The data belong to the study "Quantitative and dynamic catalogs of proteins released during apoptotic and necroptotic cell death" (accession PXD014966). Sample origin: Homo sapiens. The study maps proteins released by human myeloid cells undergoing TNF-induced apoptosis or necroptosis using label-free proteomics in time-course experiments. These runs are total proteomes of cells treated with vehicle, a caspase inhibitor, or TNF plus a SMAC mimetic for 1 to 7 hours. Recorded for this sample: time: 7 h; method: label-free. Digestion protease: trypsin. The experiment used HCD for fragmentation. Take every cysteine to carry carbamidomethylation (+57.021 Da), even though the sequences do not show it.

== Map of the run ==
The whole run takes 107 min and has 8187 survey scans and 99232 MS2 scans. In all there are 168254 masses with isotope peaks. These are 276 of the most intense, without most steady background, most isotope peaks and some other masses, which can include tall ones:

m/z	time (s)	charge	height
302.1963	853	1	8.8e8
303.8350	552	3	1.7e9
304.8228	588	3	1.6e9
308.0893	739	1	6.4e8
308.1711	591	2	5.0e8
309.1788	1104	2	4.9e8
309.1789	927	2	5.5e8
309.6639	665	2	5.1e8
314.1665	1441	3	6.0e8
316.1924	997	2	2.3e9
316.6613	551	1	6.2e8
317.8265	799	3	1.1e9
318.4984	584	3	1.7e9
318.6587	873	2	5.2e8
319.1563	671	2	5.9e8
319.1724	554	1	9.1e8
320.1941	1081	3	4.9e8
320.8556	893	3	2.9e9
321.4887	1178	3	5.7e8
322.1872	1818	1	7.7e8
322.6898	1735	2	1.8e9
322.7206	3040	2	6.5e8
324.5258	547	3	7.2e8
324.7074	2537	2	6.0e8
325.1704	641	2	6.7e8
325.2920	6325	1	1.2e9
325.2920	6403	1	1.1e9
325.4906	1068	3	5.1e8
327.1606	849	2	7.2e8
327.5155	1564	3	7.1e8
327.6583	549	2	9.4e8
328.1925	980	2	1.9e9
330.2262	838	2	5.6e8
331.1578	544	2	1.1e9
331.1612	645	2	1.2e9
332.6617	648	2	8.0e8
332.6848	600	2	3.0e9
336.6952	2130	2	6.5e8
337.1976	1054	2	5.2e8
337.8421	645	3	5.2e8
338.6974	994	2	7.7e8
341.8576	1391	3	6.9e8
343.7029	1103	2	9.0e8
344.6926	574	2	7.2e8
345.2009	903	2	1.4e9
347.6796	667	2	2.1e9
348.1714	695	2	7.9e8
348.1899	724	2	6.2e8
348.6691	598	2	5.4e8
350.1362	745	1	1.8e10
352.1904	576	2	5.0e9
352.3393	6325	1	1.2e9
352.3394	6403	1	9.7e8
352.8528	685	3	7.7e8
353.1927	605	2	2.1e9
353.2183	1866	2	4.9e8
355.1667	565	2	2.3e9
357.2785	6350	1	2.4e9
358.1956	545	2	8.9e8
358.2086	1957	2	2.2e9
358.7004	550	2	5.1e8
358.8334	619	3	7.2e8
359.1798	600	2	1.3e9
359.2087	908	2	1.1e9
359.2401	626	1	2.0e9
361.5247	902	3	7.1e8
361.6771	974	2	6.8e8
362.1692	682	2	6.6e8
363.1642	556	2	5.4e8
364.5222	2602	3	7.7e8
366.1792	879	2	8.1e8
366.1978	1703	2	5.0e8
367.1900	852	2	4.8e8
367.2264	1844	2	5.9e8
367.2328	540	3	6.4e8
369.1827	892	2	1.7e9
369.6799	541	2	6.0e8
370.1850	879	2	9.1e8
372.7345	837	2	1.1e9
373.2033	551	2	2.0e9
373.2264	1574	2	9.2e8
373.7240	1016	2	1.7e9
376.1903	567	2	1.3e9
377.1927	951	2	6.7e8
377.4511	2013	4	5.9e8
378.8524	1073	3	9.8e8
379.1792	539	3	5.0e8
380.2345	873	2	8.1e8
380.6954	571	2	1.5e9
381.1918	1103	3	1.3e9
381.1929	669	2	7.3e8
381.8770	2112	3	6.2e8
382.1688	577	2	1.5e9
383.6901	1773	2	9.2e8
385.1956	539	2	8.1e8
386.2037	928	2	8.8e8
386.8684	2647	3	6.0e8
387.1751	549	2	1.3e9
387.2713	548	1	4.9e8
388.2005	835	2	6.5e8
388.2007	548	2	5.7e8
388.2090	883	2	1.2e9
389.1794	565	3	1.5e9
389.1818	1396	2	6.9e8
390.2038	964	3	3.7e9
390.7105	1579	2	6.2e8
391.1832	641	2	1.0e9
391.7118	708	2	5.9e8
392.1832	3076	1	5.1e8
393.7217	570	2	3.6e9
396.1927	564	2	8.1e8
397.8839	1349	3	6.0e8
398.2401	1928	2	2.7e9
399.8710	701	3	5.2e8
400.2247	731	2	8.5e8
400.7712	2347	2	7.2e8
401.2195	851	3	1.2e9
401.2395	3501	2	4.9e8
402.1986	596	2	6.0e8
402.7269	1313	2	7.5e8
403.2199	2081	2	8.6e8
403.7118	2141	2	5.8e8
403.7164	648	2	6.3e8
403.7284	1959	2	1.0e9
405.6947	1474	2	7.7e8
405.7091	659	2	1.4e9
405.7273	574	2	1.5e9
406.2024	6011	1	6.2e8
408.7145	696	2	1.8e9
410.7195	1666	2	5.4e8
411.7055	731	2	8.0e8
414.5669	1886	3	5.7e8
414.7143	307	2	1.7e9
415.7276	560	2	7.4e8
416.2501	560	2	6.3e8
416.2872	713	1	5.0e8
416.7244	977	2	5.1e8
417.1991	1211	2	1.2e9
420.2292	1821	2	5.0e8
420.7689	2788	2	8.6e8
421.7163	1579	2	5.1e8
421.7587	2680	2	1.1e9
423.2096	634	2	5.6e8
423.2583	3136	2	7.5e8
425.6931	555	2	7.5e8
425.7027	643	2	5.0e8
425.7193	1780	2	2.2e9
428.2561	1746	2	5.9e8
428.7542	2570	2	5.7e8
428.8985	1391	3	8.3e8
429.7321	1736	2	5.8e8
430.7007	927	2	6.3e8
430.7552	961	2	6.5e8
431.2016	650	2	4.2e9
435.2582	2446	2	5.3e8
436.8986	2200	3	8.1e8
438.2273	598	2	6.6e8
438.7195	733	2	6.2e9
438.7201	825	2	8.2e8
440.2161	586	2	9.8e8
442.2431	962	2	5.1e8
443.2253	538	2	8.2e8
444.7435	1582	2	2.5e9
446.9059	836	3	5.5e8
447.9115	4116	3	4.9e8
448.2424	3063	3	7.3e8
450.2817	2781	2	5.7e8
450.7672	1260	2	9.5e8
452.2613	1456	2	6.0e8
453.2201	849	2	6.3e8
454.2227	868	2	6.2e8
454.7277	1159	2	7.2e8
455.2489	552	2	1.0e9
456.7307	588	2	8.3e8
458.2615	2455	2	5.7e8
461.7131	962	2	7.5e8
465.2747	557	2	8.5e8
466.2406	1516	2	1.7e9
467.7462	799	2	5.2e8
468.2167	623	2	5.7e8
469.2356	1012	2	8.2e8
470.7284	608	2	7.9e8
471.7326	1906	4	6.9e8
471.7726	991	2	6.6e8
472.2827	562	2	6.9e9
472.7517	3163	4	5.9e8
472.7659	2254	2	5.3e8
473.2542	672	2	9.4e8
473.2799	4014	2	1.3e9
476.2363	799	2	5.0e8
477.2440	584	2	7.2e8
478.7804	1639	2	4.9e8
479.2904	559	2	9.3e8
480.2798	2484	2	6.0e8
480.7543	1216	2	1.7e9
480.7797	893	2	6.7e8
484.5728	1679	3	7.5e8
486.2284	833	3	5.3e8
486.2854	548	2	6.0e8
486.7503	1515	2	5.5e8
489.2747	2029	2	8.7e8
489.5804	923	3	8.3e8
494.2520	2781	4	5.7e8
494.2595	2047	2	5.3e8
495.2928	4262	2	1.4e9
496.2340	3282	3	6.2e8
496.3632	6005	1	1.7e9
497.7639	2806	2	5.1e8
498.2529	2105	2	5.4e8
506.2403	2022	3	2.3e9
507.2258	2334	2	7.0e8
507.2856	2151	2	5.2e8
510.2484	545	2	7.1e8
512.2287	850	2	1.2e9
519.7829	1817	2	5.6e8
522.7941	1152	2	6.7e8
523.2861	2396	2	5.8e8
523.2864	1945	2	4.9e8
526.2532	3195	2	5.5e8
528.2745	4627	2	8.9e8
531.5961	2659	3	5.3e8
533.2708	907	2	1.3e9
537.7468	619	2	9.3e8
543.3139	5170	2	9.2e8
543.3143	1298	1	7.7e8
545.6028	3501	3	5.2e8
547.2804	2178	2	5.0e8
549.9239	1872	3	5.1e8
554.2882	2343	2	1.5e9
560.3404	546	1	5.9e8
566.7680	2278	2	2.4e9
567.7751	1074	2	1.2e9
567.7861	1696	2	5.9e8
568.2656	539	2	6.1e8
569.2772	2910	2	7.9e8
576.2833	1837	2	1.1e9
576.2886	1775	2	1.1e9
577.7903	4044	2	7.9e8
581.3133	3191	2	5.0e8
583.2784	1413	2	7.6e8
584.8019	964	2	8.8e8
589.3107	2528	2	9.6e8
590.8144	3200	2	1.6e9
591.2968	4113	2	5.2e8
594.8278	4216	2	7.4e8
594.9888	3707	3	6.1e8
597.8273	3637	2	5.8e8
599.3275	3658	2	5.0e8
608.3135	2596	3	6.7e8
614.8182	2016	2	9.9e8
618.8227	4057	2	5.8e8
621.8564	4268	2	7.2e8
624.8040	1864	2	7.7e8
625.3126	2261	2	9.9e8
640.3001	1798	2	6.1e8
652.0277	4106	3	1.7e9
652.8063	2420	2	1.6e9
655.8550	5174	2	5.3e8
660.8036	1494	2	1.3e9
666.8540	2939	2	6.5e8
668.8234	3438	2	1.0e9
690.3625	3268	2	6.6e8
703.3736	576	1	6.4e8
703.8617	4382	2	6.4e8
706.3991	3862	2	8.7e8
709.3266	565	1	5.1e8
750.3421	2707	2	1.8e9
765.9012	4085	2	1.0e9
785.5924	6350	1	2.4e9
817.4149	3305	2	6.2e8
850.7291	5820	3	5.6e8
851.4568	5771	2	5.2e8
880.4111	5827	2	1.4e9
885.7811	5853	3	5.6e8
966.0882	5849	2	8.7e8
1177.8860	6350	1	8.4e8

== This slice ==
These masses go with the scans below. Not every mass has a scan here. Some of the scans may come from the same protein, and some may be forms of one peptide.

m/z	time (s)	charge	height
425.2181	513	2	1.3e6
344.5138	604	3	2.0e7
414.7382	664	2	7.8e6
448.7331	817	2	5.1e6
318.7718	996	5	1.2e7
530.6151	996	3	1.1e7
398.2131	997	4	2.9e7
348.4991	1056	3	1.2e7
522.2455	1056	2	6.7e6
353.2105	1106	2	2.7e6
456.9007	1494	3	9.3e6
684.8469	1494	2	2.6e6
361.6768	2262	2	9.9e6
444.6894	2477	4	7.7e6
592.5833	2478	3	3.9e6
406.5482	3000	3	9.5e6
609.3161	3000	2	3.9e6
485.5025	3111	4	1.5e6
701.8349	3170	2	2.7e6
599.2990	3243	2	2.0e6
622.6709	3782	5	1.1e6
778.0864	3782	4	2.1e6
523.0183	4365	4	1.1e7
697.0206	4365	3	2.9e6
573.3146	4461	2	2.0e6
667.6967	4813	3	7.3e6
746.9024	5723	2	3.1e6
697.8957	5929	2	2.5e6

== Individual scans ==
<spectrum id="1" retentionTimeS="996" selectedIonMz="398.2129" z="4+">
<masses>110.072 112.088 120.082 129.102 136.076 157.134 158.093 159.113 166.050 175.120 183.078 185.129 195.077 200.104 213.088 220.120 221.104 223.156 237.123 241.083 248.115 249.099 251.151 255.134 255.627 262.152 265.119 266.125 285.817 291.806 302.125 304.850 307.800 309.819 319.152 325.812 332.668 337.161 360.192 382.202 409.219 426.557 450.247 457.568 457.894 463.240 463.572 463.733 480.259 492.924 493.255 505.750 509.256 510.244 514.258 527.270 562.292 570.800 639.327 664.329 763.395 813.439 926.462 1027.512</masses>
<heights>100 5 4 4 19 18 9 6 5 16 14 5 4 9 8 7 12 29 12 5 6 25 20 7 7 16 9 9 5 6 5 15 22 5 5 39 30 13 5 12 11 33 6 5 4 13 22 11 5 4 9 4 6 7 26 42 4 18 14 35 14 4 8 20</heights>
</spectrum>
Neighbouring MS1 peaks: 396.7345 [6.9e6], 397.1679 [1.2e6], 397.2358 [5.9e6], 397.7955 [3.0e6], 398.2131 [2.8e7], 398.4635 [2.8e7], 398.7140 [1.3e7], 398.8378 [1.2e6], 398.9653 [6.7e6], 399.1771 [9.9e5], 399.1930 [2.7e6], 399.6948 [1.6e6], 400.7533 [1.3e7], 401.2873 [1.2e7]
Likeliest peptide: LAQHITYVHQHSR (very strong)
Assignments: y1 175.120 | y2 262.152 | y4 527.270 | y5 664.329 | y5++ 332.668 | y6 763.395 | y6++ 382.202 | y6+++ 255.134 | y7 926.462 | y7++ 463.733 | y8 1027.512 | y8++ 514.258 | y9++ 570.800 | y10++ 639.327 | y10+++ 426.557 | y12+++ 492.924 | b2 185.129 | b4 450.247 | y1-NH3 158.093 | y4-H2O 509.256 | y4-NH3 510.244 | y4-NH3++ 255.627 | y8-NH3++ 505.750 | y9-NH3++ 562.292 | a2 157.134 | internal AQ 200.104 | internal HI-CO 223.156 | internal TY-CO 237.123 | internal HI 251.151 | internal TY 265.119 | internal QH 266.125 | internal AQH 337.161 | internal QHIT 480.259 | immonium H 110.072 | immonium R-NH3 112.088 | immonium Y 136.076

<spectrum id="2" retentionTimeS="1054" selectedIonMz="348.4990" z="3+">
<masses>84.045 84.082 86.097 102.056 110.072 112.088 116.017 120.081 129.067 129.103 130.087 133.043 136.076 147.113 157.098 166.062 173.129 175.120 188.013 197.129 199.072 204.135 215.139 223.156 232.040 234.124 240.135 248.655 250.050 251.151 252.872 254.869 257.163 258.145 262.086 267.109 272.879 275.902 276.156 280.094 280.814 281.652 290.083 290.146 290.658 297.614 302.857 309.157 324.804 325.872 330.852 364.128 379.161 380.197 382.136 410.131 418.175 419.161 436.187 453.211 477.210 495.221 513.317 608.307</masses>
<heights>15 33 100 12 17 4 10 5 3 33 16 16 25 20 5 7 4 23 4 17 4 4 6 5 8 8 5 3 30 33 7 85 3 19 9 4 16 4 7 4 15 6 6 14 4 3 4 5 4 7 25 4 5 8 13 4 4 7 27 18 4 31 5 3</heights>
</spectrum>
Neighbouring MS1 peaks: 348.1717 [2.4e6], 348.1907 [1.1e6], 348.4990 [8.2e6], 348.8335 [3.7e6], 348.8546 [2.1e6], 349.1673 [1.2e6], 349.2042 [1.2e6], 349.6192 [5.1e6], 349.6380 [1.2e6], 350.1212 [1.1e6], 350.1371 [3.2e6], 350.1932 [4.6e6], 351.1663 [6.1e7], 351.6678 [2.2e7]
Likeliest peptide: LHEDLCEK (very strong)
Assignments: y1 147.113 | y2 276.156 | y3 436.187 | b2 251.151 | b3 380.197 | b4 495.221 | b5 608.307 | y1-H2O 129.103 | y1-NH3 130.087 | y2-H2O 258.145 | y3-H2O 418.175 | y3-NH3 419.161 | b4-H2O 477.210 | a2 223.156 | internal HED-H2O 364.128 | internal HED 382.136 | immonium E-H2O 84.045 | immonium K-NH3 84.082 | immonium L/I 86.097 | immonium E 102.056 | immonium H 110.072 | immonium C(cam) 133.043

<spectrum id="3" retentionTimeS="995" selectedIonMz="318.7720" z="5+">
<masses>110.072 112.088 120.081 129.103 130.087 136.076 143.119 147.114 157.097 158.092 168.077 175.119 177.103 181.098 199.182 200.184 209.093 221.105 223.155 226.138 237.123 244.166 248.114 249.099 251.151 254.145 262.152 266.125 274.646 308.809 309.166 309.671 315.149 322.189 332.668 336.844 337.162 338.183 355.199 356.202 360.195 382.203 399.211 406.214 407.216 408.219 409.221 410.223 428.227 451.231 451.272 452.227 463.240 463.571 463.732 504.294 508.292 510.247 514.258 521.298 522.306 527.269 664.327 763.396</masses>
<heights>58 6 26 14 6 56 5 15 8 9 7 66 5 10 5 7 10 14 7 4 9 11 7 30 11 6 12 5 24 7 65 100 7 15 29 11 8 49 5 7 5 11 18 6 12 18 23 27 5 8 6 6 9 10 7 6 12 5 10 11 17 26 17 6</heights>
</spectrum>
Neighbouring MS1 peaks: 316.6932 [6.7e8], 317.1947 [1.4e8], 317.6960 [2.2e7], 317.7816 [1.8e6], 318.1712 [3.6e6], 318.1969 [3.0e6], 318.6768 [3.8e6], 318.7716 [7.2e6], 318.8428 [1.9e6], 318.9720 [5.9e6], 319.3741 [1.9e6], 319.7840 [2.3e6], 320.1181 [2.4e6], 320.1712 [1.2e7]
Same neutral mass as scan 1, at another charge and at about the same time. Shared peaks include scan 1's y2, y4, y5, y5++, y6, y6++, y7++ and y8++.
Likeliest peptide: LAQHITYVHQHSR (very strong)
Assignments: y1 175.119 | y2 262.152 | y3 399.211 | y4 527.269 | y5 664.327 | y5++ 332.668 | y6 763.396 | y6++ 382.203 | y7++ 463.732 | y8++ 514.258 | b9+++ 355.199 | y1-NH3 158.092 | y4-NH3 510.247 | internal AQH 337.162 | immonium H 110.072 | immonium R-NH3 112.088 | immonium Y 136.076

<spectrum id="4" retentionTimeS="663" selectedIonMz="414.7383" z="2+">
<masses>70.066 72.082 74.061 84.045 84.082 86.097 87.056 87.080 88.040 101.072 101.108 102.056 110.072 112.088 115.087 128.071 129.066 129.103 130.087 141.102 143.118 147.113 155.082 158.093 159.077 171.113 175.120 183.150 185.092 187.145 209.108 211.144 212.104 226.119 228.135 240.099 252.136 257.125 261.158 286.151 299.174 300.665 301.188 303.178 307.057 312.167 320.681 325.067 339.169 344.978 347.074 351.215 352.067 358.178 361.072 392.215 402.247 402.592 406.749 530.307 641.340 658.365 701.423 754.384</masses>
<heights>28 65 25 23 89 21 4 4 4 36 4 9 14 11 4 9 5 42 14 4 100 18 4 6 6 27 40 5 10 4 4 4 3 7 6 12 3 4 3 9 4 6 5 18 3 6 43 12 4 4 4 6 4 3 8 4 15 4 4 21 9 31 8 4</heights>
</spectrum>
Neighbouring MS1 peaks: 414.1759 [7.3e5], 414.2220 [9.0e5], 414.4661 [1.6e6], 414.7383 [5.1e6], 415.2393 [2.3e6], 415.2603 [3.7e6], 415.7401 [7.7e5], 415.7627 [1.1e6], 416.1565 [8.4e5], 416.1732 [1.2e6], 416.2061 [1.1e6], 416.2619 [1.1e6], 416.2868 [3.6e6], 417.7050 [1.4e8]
Likeliest peptide: AVQQVQR (very strong)
Assignments: y1 175.120 | y2 303.178 | y3 402.247 | y4 530.307 | y5 658.365 | b2 171.113 | b3 299.174 | y1-NH3 158.093 | y2-NH3 286.151 | y5-NH3 641.340 | a2 143.118 | immonium V 72.082 | immonium Q-NH3 84.045 | immonium Q 101.072 | immonium R-NH3 112.088

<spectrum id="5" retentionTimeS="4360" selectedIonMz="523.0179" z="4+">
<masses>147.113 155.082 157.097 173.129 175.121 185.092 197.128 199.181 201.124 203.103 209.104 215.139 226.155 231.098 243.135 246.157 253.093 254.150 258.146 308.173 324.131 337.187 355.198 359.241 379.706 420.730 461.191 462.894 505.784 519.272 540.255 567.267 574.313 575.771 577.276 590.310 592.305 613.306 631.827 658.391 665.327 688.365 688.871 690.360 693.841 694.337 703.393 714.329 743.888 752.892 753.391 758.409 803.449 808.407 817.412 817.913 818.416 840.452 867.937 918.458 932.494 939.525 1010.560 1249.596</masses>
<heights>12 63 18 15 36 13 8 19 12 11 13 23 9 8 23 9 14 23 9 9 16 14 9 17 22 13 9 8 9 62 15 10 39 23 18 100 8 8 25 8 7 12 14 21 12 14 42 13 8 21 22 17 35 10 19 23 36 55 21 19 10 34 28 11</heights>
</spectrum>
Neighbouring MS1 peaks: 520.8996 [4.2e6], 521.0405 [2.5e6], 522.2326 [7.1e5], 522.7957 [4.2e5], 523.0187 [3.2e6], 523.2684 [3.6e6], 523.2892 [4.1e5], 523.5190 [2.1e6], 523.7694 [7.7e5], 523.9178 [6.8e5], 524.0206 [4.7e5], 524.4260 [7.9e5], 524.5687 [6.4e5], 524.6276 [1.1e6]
Likeliest peptide: PGVTTEEIDHAVHLACIAR (very strong)
Assignments: y1 175.121 | y2 246.157 | y3 359.241 | y4 519.272 | y5 590.310 | y6 703.393 | y7 840.452 | y7++ 420.730 | y8 939.525 | y9 1010.560 | y9++ 505.784 | y10++ 574.313 | y11++ 631.827 | y12++ 688.365 | y13++ 752.892 | y14++ 817.412 | y15++ 867.937 | y16++ 918.458 | b2 155.082 | b3 254.150 | b4 355.198 | b7 714.329 | b10++ 540.255 | b11++ 575.771 | b13++ 693.841 | b13+++ 462.894 | y13-H2O++ 743.888 | y14-H2O++ 808.407 | b4-H2O 337.187 | a3 226.155 | internal GV 157.097 | internal VT-CO 173.129 | internal TT-H2O 185.092 | internal VT 201.124 | internal TT 203.103 | internal HA 209.104 | internal EI-CO 215.139 | internal TE 231.098 | internal EI 243.135 | internal DH 253.093 | internal GVT 258.146 | internal HAV 308.173 | internal DHA 324.131 | internal TTEE 461.191 | y12++ isotope 688.871 | b13++ isotope 694.337 | y13++ isotope 753.391 | y14++ isotope 817.913 | y14++ 2nd isotope 818.416

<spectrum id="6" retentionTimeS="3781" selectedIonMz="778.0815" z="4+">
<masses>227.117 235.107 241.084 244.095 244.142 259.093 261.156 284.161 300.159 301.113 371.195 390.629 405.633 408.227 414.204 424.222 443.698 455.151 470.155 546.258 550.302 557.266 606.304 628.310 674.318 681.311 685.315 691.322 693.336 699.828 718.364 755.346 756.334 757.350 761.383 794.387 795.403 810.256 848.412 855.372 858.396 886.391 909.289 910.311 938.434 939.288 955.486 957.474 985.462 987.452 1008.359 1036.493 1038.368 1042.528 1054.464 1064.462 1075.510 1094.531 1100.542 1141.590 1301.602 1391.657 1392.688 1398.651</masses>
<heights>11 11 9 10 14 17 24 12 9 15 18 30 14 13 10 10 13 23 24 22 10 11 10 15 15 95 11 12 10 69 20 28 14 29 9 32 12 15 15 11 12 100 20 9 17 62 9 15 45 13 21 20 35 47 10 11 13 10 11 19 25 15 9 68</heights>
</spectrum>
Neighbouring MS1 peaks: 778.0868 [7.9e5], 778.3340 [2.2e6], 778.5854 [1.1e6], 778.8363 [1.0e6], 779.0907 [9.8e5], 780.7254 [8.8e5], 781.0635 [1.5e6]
Likeliest peptide: SRPSEAEEVPVSFDQPPEGSHLPCYNK and an iron(III) ion in place of three protons (+52.911 Da), position not fixed by the fragments (strong)
Assignments: y2 261.156 | y3 424.222 | y5 681.311 | y6 794.387 | y9 1075.510 | y11 1301.602 | y12 1398.651 | y12++ 699.828 | y16++ 938.434 | y18++ 1036.493 | y18+++ 691.322 | b2 244.142 | b5 557.266 | b6 628.310 | b7 810.256 | b7++ 405.633 | b8 939.288 | b8++ 470.155 | b9 1038.368 | y13-NH3++ 755.346 | y15-NH3++ 886.391 | b2-NH3 227.117 | internal SF 235.107 | internal DQ 244.095 | internal PVS 284.161 | internal PVSFD 546.258 | internal PVSFDQ 674.318

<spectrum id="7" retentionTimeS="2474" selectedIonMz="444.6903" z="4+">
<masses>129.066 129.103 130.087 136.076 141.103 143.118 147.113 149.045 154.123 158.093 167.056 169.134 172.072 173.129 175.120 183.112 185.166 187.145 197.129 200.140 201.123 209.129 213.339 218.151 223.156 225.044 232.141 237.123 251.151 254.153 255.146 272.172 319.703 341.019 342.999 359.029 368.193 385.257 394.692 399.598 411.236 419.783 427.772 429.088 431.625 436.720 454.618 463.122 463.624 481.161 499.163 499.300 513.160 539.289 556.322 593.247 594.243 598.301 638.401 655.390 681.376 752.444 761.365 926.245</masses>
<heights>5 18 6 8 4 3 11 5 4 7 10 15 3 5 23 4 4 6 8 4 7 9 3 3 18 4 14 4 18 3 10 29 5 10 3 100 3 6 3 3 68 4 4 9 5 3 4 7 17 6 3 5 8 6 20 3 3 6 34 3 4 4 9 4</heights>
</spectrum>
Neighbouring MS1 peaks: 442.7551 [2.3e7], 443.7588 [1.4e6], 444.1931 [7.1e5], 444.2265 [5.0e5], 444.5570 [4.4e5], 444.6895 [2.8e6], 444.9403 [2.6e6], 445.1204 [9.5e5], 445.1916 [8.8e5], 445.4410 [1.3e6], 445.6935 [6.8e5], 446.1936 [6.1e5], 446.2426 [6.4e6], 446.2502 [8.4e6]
Likeliest peptide: M[Oxidation]QEHSDQVPVGNIPR and an iron(III) ion in place of three protons (+52.911 Da), position not fixed by the fragments (strong)
Assignments: y1 175.120 | y2 272.172 | y3 385.257 | y4 499.300 | y5 556.322 | y6 655.390 | y7 752.444 | b7++ 463.122 | y1-NH3 158.093 | y2-NH3 255.146

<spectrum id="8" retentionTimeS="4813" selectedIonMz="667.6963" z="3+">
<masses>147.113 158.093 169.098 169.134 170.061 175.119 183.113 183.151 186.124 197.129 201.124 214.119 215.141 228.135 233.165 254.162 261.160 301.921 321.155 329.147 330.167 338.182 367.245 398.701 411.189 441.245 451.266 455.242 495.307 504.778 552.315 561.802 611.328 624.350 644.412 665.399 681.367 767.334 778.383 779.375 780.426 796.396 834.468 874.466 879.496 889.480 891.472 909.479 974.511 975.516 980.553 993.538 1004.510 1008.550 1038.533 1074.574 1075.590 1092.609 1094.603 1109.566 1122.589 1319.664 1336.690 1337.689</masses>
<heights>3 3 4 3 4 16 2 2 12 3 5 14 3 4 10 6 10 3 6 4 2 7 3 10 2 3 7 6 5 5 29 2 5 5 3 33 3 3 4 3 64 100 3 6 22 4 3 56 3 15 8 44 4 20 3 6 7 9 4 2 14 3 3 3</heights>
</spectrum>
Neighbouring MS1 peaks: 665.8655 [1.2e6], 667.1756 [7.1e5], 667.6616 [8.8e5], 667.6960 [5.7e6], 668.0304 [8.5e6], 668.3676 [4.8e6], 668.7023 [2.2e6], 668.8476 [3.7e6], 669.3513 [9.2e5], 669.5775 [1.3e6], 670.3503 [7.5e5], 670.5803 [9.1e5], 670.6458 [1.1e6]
Likeliest peptide: RPLQEGDIVNVDITLYR (very strong)
Assignments: y1 175.119 | y2 338.182 | y3 451.266 | y4 552.315 | y5 665.399 | y6 780.426 | y7 879.496 | y8 993.538 | y9 1092.609 | y15++ 874.466 | b2 254.162 | b3 367.245 | b4 495.307 | b5 624.350 | b6 681.367 | b7 796.396 | b7++ 398.701 | b8 909.479 | b8++ 455.242 | b9 1008.550 | b9++ 504.778 | b10 1122.589 | b10++ 561.802 | b11++ 611.328 | b12 1336.690 | y1-NH3 158.093 | y2-NH3 321.155 | y8-H2O 975.516 | y9-NH3 1075.590 | b7-H2O 778.383 | b7-NH3 779.375 | b8-H2O 891.472 | b12-NH3 1319.664 | a9 980.553 | a10 1094.603 | internal VN-CO 186.124 | internal IT-H2O 197.129 | internal VN 214.119 | internal IT 215.141 | internal NVD 329.147 | internal DIT 330.167 | b12 isotope 1337.689

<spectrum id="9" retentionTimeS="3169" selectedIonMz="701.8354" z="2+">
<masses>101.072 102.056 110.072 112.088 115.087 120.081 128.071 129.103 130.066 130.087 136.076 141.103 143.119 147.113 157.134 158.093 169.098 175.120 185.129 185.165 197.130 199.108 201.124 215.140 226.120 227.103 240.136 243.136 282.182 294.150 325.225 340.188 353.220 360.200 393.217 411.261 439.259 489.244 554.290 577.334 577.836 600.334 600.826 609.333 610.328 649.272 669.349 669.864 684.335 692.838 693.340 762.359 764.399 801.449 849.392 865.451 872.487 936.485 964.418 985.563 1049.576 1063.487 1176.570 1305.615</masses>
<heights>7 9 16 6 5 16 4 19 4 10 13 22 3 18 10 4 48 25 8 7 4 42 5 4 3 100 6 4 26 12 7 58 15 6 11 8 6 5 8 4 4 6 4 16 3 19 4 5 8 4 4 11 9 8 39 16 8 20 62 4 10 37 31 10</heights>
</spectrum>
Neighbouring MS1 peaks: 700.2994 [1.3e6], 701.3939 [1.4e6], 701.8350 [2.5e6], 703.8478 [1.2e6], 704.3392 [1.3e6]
Likeliest peptide: PELVDSICENAR (very strong)
Assignments: y1 175.120 | y3 360.200 | y4 489.244 | y5 649.272 | y6 762.359 | y7 849.392 | y8 964.418 | y9 1063.487 | y10 1176.570 | y11 1305.615 | b2 227.103 | b3 340.188 | b4 439.259 | y1-NH3 158.093 | a2 199.108 | a4 411.261 | precursor-H2O++ 692.838 | internal SI 201.124 | internal EL-CO 215.140 | internal EL 243.136 | immonium E 102.056 | immonium R-NH3 112.088 | precursor-H2O++ isotope 693.340

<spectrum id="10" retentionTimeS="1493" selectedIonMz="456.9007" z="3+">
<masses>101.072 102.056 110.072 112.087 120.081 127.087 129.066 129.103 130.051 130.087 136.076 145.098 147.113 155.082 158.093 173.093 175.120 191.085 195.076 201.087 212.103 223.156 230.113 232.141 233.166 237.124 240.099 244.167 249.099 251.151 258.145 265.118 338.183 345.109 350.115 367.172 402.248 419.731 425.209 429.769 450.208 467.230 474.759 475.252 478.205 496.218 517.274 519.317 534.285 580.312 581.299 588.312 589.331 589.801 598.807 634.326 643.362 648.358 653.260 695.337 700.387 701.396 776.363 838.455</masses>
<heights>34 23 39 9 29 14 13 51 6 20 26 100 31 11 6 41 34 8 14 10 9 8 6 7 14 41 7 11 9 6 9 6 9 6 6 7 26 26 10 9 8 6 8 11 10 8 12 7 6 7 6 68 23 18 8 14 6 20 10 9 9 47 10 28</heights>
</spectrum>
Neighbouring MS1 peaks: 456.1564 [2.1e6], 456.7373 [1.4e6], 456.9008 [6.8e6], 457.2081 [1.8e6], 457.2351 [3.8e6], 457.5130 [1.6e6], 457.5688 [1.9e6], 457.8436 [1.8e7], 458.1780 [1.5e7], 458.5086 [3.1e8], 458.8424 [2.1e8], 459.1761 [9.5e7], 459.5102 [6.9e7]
Likeliest peptide: TAETQHIADQVR (very strong)
Assignments: y1 175.120 | y3 402.248 | y4 517.274 | y5 588.312 | y6 701.396 | y7 838.455 | y7++ 419.731 | y9++ 534.285 | y10++ 598.807 | y11++ 634.326 | b2 173.093 | y1-NH3 158.093 | y8-H2O++ 474.759 | y8-NH3++ 475.252 | y10-H2O++ 589.801 | b2-H2O 155.082 | a2 145.098 | internal AE 201.087 | internal TQ-H2O 212.103 | internal HI-CO 223.156 | internal TQ 230.113 | internal HI 251.151 | internal TQH 367.172 | internal ETQH 496.218 | immonium Q 101.072 | immonium E 102.056 | immonium H 110.072 | immonium R-NH3 112.087

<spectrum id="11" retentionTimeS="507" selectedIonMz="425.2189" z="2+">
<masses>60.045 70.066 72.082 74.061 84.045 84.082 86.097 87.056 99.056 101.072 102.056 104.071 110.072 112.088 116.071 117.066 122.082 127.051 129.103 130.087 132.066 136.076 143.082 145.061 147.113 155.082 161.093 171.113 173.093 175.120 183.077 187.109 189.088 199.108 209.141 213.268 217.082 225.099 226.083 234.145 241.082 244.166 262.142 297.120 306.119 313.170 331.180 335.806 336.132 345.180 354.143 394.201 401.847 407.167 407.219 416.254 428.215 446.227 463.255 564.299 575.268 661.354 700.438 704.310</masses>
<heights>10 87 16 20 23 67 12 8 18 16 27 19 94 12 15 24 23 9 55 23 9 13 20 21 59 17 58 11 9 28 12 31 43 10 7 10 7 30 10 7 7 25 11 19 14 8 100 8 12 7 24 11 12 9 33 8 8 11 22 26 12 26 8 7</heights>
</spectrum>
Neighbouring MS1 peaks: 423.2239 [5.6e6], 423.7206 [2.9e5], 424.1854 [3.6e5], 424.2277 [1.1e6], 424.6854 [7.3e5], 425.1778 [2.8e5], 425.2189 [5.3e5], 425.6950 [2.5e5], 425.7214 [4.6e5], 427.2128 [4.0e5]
Likeliest peptide: TSPTTQSK (very strong)
Assignments: y1 147.113 | y2 234.145 | y4 463.255 | y5 564.299 | y6 661.354 | y6++ 331.180 | b2 189.088 | y1-H2O 129.103 | y1-NH3 130.087 | y3-NH3 345.180 | y4-NH3 446.227 | a1 74.061 | a2 161.093 | internal PTTQ 428.215 | immonium S 60.045 | immonium P 70.066 | immonium Q-NH3 84.045 | immonium K-NH3 84.082 | immonium Q 101.072

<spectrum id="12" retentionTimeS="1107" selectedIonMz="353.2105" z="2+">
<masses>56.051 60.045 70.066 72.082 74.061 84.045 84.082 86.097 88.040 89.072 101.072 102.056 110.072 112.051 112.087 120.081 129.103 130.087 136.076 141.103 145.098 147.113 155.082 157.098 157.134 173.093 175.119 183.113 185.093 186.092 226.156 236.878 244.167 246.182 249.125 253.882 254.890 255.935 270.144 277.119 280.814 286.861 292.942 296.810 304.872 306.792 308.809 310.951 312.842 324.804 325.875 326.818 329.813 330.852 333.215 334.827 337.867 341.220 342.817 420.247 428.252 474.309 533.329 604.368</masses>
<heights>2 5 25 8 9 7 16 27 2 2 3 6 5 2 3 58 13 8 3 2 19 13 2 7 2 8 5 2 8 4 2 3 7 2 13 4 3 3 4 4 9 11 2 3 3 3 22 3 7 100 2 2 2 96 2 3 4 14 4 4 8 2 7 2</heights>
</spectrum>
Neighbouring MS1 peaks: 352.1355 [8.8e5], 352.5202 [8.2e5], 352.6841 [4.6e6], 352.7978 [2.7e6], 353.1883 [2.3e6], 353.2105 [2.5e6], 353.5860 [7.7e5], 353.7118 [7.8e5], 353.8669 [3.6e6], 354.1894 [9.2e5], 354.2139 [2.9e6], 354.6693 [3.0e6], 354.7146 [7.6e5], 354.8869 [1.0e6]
Likeliest peptide: TALSSVK (very strong)
Assignments: y1 147.113 | y2 246.182 | y3 333.215 | y4 420.247 | y5 533.329 | y6 604.368 | b2 173.093 | y1-H2O 129.103 | y1-NH3 130.087 | b2-H2O 155.082 | a1 74.061 | a2 145.098 | immonium S 60.045 | immonium V 72.082 | immonium K-NH3 84.082 | immonium L/I 86.097

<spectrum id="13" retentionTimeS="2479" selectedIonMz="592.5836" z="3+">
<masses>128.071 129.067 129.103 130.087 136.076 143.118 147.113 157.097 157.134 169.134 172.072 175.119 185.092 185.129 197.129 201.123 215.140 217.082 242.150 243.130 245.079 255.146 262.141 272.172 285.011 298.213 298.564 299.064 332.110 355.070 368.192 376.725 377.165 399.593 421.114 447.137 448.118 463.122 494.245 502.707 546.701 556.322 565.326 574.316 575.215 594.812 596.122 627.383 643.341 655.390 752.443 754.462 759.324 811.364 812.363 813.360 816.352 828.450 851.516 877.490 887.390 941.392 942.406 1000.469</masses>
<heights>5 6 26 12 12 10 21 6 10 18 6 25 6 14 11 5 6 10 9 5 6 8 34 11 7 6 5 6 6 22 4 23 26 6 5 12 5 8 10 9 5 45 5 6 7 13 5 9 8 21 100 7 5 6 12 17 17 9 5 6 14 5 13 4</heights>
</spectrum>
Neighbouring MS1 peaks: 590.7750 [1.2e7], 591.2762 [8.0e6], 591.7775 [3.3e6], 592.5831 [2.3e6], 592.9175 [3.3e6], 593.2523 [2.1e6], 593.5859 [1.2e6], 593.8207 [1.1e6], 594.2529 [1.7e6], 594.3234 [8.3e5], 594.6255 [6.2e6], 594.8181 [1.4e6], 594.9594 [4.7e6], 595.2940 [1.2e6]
Likeliest peptide: M[Oxidation]QEHSDQVPVGNIPR with an iron(III) ion in place of three protons (+52.911 Da) (unlocalised) (weak)
Assignments: y1 175.119 | y2 272.172 | y5 556.322 | y6 655.390 | y7 752.443 | y7++ 376.725 | y8 851.516 | b7++ 463.122 | y2-NH3 255.146 | internal PVGN 368.192

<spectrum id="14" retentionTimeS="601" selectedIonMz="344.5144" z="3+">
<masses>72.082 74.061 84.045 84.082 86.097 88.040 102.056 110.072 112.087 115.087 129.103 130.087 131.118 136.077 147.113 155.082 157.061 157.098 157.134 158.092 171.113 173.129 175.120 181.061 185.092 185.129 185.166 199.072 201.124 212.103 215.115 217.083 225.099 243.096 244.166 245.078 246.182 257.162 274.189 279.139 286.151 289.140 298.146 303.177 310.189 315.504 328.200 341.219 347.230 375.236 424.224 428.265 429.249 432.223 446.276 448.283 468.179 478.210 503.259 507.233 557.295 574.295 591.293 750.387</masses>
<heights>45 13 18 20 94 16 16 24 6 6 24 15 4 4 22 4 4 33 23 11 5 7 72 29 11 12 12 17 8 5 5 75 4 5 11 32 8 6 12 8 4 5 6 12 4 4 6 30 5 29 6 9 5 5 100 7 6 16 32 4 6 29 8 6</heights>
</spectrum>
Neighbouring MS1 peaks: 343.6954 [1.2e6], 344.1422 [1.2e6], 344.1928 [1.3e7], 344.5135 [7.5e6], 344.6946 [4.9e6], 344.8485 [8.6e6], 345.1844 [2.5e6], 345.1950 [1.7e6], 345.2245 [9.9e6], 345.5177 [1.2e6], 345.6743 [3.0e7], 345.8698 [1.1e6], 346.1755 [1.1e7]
Likeliest peptide: SPPNASHPPK (very strong)
Assignments: y1 147.113 | y1++ 74.061 | y2 244.166 | y3 341.219 | y3++ 171.113 | y7 750.387 | y8++ 424.224 | y9+++ 315.504 | b2 185.092 | y1-H2O 129.103 | y1-NH3 130.087 | a2 157.098 | immonium K-NH3 84.082 | immonium H 110.072

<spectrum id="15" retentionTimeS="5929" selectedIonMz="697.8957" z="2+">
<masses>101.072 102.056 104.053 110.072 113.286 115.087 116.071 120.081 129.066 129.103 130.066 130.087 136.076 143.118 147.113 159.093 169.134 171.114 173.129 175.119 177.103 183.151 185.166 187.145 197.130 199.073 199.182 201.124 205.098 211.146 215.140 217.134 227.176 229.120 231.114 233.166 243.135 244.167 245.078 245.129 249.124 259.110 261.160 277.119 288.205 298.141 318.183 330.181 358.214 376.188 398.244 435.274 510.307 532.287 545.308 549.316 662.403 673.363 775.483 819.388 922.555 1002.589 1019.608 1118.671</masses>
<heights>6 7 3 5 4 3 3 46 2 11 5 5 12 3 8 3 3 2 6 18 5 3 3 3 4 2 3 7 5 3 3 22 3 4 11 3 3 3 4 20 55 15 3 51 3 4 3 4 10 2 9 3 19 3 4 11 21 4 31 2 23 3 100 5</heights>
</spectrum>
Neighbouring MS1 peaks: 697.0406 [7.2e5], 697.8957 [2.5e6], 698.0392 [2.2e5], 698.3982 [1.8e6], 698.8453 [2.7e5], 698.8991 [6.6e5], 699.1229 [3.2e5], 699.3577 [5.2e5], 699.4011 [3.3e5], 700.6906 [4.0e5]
Likeliest peptide: EFVPFLLNFLR (very strong)
Assignments: y1 175.119 | y2 288.205 | y3 435.274 | y4 549.316 | y5 662.403 | y6 775.483 | y7 922.555 | y8 1019.608 | y8++ 510.307 | y9 1118.671 | b2 277.119 | b3 376.188 | y4-NH3 532.287 | y8-NH3 1002.589 | b2-H2O 259.110 | a1 102.056 | a2 249.124 | internal VP-CO 169.134 | internal VP 197.130 | internal LL-CO 199.182 | internal PF-CO 217.134 | internal LL 227.176 | internal FL-CO 233.166 | internal PF 245.129 | internal FL 261.160 | internal PFL 358.214 | immonium F 120.081

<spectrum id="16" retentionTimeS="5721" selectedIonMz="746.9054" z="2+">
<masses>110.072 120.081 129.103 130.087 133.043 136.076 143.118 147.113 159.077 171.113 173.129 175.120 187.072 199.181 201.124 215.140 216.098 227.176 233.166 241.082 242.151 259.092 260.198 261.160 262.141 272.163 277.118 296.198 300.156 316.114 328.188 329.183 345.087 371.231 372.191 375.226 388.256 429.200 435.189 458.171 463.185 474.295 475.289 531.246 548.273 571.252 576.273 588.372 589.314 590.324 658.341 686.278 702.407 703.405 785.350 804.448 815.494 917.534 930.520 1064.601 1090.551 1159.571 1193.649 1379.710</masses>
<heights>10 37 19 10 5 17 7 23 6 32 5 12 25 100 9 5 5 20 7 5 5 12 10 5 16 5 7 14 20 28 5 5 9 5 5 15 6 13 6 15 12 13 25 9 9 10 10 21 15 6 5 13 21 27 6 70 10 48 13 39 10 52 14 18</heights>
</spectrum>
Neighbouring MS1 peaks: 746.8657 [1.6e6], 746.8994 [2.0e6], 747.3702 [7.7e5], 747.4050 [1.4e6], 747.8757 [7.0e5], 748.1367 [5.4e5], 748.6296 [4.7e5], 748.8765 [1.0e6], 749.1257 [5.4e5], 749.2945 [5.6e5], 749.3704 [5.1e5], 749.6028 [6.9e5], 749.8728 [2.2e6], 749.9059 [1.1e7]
Likeliest peptide: IGEEFLTDLSQLK (strong)
Assignments: y1 147.113 | y2 260.198 | y3 388.256 | y4 475.289 | y5 588.372 | y6 703.405 | y7 804.448 | y8 917.534 | y9 1064.601 | y10 1193.649 | y12 1379.710 | b2 171.113 | b3 300.156 | b4 429.200 | b5 576.273 | y1-H2O 129.103 | y1-NH3 130.087 | y3-NH3 371.231 | a2 143.118 | a3 272.163 | a5 548.273 | internal GE-CO 159.077 | internal LS-CO 173.129 | internal GE 187.072 | internal LS 201.124 | internal LT 215.140 | internal SQ 216.098 | internal FL-CO 233.166 | internal EE-H2O 241.082 | internal QL 242.151 | internal EE 259.092 | internal FL 261.160 | internal EF 277.118 | internal GEE 316.114 | internal LSQ 329.183 | internal GEEF 463.185 | immonium F 120.081

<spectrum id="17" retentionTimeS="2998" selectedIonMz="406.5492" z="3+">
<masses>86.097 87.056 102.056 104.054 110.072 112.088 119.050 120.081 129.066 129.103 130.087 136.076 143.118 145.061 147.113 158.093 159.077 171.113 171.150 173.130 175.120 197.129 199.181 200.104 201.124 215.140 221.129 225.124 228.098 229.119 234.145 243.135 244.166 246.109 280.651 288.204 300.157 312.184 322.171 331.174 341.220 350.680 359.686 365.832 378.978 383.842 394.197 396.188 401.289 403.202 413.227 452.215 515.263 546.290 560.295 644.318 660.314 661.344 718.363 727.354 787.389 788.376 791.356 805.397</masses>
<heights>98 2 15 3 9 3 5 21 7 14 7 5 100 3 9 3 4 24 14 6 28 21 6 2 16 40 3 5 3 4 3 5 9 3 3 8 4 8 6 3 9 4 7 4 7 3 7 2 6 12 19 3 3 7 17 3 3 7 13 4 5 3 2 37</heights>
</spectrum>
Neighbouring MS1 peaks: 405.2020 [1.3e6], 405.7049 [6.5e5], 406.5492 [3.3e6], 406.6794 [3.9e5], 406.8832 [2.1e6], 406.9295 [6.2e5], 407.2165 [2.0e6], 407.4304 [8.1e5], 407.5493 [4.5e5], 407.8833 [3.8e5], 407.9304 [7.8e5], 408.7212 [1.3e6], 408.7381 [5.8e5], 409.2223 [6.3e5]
Likeliest peptide: GLEISGTFTHR (very strong)
Assignments: y1 175.120 | y3 413.227 | y4 560.295 | y4++ 280.651 | y5 661.344 | y5++ 331.174 | y6 718.363 | y6++ 359.686 | y7++ 403.202 | b2 171.113 | b3 300.157 | y1-NH3 158.093 | y5-NH3 644.318 | y5-H2O++ 322.171 | y6-H2O++ 350.680 | y7-NH3 788.376 | y7-H2O++ 394.197 | y9-H2O++ 515.263 | a2 143.118 | internal SG 145.061 | internal GT 159.077 | internal IS-CO 173.130 | internal IS 201.124 | internal LE-CO 215.140 | internal LE-H2O 225.124 | internal SGT-H2O 228.098 | internal LE 243.135 | internal SGT 246.109 | immonium L/I 86.097 | immonium E 102.056 | immonium H 110.072 | immonium R-NH3 112.088 | immonium F 120.081

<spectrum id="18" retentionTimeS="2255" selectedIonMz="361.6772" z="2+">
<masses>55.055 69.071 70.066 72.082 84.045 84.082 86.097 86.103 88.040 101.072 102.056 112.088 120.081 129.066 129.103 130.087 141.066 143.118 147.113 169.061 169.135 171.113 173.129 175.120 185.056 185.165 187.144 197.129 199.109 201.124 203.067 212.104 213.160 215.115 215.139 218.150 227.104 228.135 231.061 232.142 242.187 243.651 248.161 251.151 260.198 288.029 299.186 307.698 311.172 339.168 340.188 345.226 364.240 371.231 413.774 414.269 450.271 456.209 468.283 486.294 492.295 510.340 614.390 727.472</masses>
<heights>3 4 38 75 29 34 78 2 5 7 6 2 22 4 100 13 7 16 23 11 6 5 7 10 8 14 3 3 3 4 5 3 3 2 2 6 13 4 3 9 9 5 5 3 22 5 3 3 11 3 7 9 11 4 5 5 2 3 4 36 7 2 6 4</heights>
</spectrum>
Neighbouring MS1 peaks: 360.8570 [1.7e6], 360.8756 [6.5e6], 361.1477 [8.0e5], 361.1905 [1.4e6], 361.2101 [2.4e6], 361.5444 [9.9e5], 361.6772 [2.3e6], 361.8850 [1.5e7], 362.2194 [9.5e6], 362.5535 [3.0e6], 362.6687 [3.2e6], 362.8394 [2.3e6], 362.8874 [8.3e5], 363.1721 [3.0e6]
Likeliest peptide: unknown

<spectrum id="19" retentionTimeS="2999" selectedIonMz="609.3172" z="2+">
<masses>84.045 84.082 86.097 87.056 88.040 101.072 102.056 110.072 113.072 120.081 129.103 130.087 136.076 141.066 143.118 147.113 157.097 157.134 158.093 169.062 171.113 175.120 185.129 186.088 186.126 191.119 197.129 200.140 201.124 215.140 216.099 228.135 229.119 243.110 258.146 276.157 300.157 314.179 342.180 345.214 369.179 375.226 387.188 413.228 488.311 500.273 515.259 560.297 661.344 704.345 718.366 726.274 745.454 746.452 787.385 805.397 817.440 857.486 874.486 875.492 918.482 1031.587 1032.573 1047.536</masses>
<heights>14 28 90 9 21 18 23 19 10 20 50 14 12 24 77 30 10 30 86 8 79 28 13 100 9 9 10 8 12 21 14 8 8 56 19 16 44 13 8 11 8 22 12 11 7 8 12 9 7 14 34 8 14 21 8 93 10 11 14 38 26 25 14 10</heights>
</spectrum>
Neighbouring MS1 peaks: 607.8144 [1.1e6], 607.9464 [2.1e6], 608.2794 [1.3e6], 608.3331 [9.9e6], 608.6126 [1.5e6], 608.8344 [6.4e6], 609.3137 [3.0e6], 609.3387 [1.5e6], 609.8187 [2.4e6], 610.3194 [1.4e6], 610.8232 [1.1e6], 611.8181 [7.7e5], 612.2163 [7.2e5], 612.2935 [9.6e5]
Same neutral mass as scan 17, at another charge and at about the same time. Shared peaks include that scan's b2, b3, y1, y3, y4, y5 and y6.
Likeliest peptide: GLEISGTFTHR (very strong)
Assignments: y1 175.120 | y3 413.228 | y4 560.297 | y5 661.344 | y6 718.366 | y8 918.482 | b2 171.113 | b3 300.157 | b5 500.273 | y1-NH3 158.093 | y9-H2O++ 515.259 | a2 143.118 | internal IS 201.124 | internal ISG 258.146 | internal EISG 387.188 | immonium E-H2O 84.045 | immonium L/I 86.097 | immonium E 102.056 | immonium H 110.072 | immonium F 120.081
Likely interfering peptide: NAGVEGSLIVEK, charge 2, m/z 608.33; its peaks: y1 147.113 | b2 186.088 | b3 243.110 | y2 276.157 | b4 342.180 | y3 375.226 | y4 488.311 | y8 874.486

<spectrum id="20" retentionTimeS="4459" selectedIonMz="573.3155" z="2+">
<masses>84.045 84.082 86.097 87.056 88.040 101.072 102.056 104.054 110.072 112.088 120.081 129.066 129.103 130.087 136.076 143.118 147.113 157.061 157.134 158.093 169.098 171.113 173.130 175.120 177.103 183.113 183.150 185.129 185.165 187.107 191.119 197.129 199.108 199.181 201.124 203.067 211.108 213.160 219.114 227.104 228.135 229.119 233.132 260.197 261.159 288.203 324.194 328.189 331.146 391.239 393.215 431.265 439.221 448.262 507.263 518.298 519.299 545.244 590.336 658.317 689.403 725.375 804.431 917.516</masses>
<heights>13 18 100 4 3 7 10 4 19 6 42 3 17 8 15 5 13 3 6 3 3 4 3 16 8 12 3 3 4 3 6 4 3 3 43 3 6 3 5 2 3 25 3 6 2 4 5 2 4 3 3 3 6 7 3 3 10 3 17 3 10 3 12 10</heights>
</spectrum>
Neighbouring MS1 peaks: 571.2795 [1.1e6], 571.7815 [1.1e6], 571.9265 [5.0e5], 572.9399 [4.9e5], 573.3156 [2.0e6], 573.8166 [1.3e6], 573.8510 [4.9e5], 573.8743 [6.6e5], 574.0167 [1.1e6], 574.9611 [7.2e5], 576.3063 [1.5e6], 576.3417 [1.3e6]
Likeliest peptide: EVLDVAAGMIK (very strong)
Assignments: y1 147.113 | y2 260.197 | y3 391.239 | y4 448.262 | y5 519.299 | y6 590.336 | y7 689.403 | y8 804.431 | y9 917.516 | b2 229.119 | y1-H2O 129.103 | y1-NH3 130.087 | b2-H2O 211.108 | b3-H2O 324.194 | b4-H2O 439.221 | a1 102.056 | a2 201.124 | internal AG-CO 101.072 | internal AG 129.066 | internal VA-CO 143.118 | internal VA 171.113 | internal VL-CO 185.165 | internal VL 213.160 | internal VLD 328.189 | internal AAGM 331.146 | immonium E-H2O 84.045 | immonium K-NH3 84.082 | immonium L/I 86.097 | immonium D 88.040 | immonium M 104.054

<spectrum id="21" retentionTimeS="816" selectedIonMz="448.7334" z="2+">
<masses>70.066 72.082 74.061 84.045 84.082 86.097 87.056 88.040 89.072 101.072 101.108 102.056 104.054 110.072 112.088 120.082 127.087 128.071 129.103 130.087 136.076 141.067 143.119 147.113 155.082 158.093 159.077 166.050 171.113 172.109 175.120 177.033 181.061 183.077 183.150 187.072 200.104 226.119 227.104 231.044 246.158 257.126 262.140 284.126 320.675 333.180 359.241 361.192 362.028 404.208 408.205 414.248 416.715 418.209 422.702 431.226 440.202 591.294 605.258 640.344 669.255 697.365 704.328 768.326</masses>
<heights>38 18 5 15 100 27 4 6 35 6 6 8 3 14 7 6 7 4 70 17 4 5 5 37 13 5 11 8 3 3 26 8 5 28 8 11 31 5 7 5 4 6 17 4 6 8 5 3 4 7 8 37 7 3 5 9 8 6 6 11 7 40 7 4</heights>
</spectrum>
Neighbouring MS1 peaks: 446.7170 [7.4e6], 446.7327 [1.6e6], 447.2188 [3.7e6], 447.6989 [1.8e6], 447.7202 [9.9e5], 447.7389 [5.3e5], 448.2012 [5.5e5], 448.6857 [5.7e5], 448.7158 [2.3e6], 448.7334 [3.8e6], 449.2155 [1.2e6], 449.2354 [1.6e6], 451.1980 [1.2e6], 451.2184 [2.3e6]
Likeliest peptide: AQGPEPAAR (very strong)
Assignments: y1 175.120 | y2 246.158 | y4 414.248 | y6 640.344 | y6++ 320.675 | y7 697.365 | b2 200.104 | b3 257.126 | y1-NH3 158.093 | y8-H2O++ 404.208 | b2-NH3 183.077 | a2 172.109 | internal GPE 284.126 | immonium P 70.066 | immonium E-H2O 84.045 | immonium Q 101.072 | immonium E 102.056 | immonium R-NH3 112.088

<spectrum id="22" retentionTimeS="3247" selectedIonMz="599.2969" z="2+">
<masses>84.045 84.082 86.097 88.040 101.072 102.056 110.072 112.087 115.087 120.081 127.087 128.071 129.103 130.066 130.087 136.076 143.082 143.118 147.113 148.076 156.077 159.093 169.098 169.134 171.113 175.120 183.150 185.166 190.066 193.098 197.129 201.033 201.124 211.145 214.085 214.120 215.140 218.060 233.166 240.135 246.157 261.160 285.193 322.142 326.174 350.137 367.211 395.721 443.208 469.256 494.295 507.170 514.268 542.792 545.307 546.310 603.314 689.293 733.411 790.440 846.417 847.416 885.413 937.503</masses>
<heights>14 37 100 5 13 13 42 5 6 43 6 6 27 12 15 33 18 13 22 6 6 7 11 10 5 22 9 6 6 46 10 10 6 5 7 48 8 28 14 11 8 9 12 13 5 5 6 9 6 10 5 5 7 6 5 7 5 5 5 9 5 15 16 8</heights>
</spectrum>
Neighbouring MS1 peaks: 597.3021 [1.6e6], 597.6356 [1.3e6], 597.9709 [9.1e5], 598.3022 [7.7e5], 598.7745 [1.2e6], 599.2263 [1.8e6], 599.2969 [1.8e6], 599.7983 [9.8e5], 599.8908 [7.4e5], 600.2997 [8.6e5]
Likeliest peptide: AAAVPVEFQEH (weak)
Assignments: y1 156.077 | y5 689.293 | y7 885.413 | y7++ 443.208 | b2 143.082 | b3 214.120 | a2 115.087 | internal PVE 326.174 | immonium E-H2O 84.045 | immonium Q 101.072 | immonium E 102.056 | immonium H 110.072 | immonium F 120.081

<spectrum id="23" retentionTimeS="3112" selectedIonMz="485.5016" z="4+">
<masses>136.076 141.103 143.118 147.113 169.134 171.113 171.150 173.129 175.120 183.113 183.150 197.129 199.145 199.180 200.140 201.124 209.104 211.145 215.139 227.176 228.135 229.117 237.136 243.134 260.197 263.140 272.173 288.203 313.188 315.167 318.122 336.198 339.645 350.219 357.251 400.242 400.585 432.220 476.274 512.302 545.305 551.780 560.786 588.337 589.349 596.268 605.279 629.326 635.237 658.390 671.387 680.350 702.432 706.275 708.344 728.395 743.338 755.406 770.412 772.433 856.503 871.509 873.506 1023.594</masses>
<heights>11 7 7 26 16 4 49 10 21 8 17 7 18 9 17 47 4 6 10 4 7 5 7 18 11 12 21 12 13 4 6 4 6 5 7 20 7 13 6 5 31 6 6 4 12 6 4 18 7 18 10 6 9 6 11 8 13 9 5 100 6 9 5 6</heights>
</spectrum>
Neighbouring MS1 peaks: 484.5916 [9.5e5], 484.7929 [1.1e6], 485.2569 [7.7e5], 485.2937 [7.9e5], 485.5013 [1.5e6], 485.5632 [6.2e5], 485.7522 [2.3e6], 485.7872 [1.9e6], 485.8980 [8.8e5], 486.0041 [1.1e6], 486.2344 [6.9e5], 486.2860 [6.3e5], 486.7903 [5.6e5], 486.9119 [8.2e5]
Likeliest peptide: ACEHHAPLPSHLISEIK (strong)
Assignments: y1 147.113 | y2 260.197 | y4 476.274 | y5 589.349 | y6 702.432 | y9 1023.594 | y9++ 512.302 | b5 635.237 | b5++ 318.122 | b6 706.275
Likely interfering peptide: VVNLLQER, charge 2, m/z 485.79; its peaks: y1 175.120 | b2 199.145 | b3 313.188 | y3 432.220 | y4 545.305 | y5 658.390 | y6 772.433

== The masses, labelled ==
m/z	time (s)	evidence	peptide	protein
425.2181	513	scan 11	TSPTTQSK	RIF1
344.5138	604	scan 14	SPPNASHPPK	RCSD1
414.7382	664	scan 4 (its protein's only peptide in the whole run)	AVQQVQR	POMP (rests on one peptide)
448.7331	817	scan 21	AQGPEPAAR	CDAN1
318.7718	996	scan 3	LAQHITYVHQHSR	MCM7
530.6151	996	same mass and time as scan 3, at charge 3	LAQHITYVHQHSR	MCM7
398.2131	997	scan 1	LAQHITYVHQHSR	MCM7
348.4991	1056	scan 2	LHEDLCEK	LRRC47
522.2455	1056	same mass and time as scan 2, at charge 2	LHEDLCEK	LRRC47
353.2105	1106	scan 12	TALSSVK	CKAP2
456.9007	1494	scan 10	TAETQHIADQVR	CSTB
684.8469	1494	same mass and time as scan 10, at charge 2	TAETQHIADQVR	CSTB
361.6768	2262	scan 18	unknown	-
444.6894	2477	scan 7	M[Oxidation]QEHSDQVPVGNIPR, carrying an iron(III) ion in place of three protons (+52.911 Da) at an undetermined site	MCM7
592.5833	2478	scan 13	M[Oxidation]QEHSDQVPVGNIPR plus an iron(III) ion in place of three protons (+52.911 Da), site not determined (only a guess)	MCM7, if the peptide is right
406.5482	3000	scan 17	GLEISGTFTHR	AP2B1
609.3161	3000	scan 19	GLEISGTFTHR	AP2B1
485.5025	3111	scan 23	ACEHHAPLPSHLISEIK	CDAN1
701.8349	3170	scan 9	PELVDSICENAR	MCM7
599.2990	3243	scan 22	AAAVPVEFQEH (only a guess)	IDH3B, if the peptide is right
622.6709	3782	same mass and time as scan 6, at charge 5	SRPSEAEEVPVSFDQPPEGSHLPCYNK and an iron(III) ion in place of three protons (+52.911 Da), position not fixed by the fragments	RCSD1
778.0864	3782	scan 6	SRPSEAEEVPVSFDQPPEGSHLPCYNK with an iron(III) ion in place of three protons (+52.911 Da); the site is not settled	RCSD1
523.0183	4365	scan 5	PGVTTEEIDHAVHLACIAR	METAP1
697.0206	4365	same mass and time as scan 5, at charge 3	PGVTTEEIDHAVHLACIAR	METAP1
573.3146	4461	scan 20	EVLDVAAGMIK	METAP1
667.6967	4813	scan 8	RPLQEGDIVNVDITLYR	METAP1
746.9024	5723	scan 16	IGEEFLTDLSQLK	PYGB
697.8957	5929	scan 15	EFVPFLLNFLR	CDAN1

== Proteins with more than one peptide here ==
- Scans 1, 3, 7 and 9: 3 peptides of DNA replication licensing factor MCM7 (MCM7, P33993). These scans cover residues 60-71, 237-251 and 533-545 of its 719 residues. Scan 13 may belong here too.
- Scans 5, 8 and 20: 3 peptides of Methionine aminopeptidase 1 (METAP1, P53582). These scans cover residues 148-177 and 209-225 of its 386 residues.
- Scans 6 and 14: 2 peptides of CapZ-interacting protein (RCSD1, Q6JBY9). These scans cover residues 68-77 and 132-158 of its 416 residues.
- Scans 15, 21 and 23: 3 peptides of Codanin-1 (CDAN1, Q8IWY9). These scans cover residues 48-58, 999-1007 and 1016-1032 of its 1227 residues.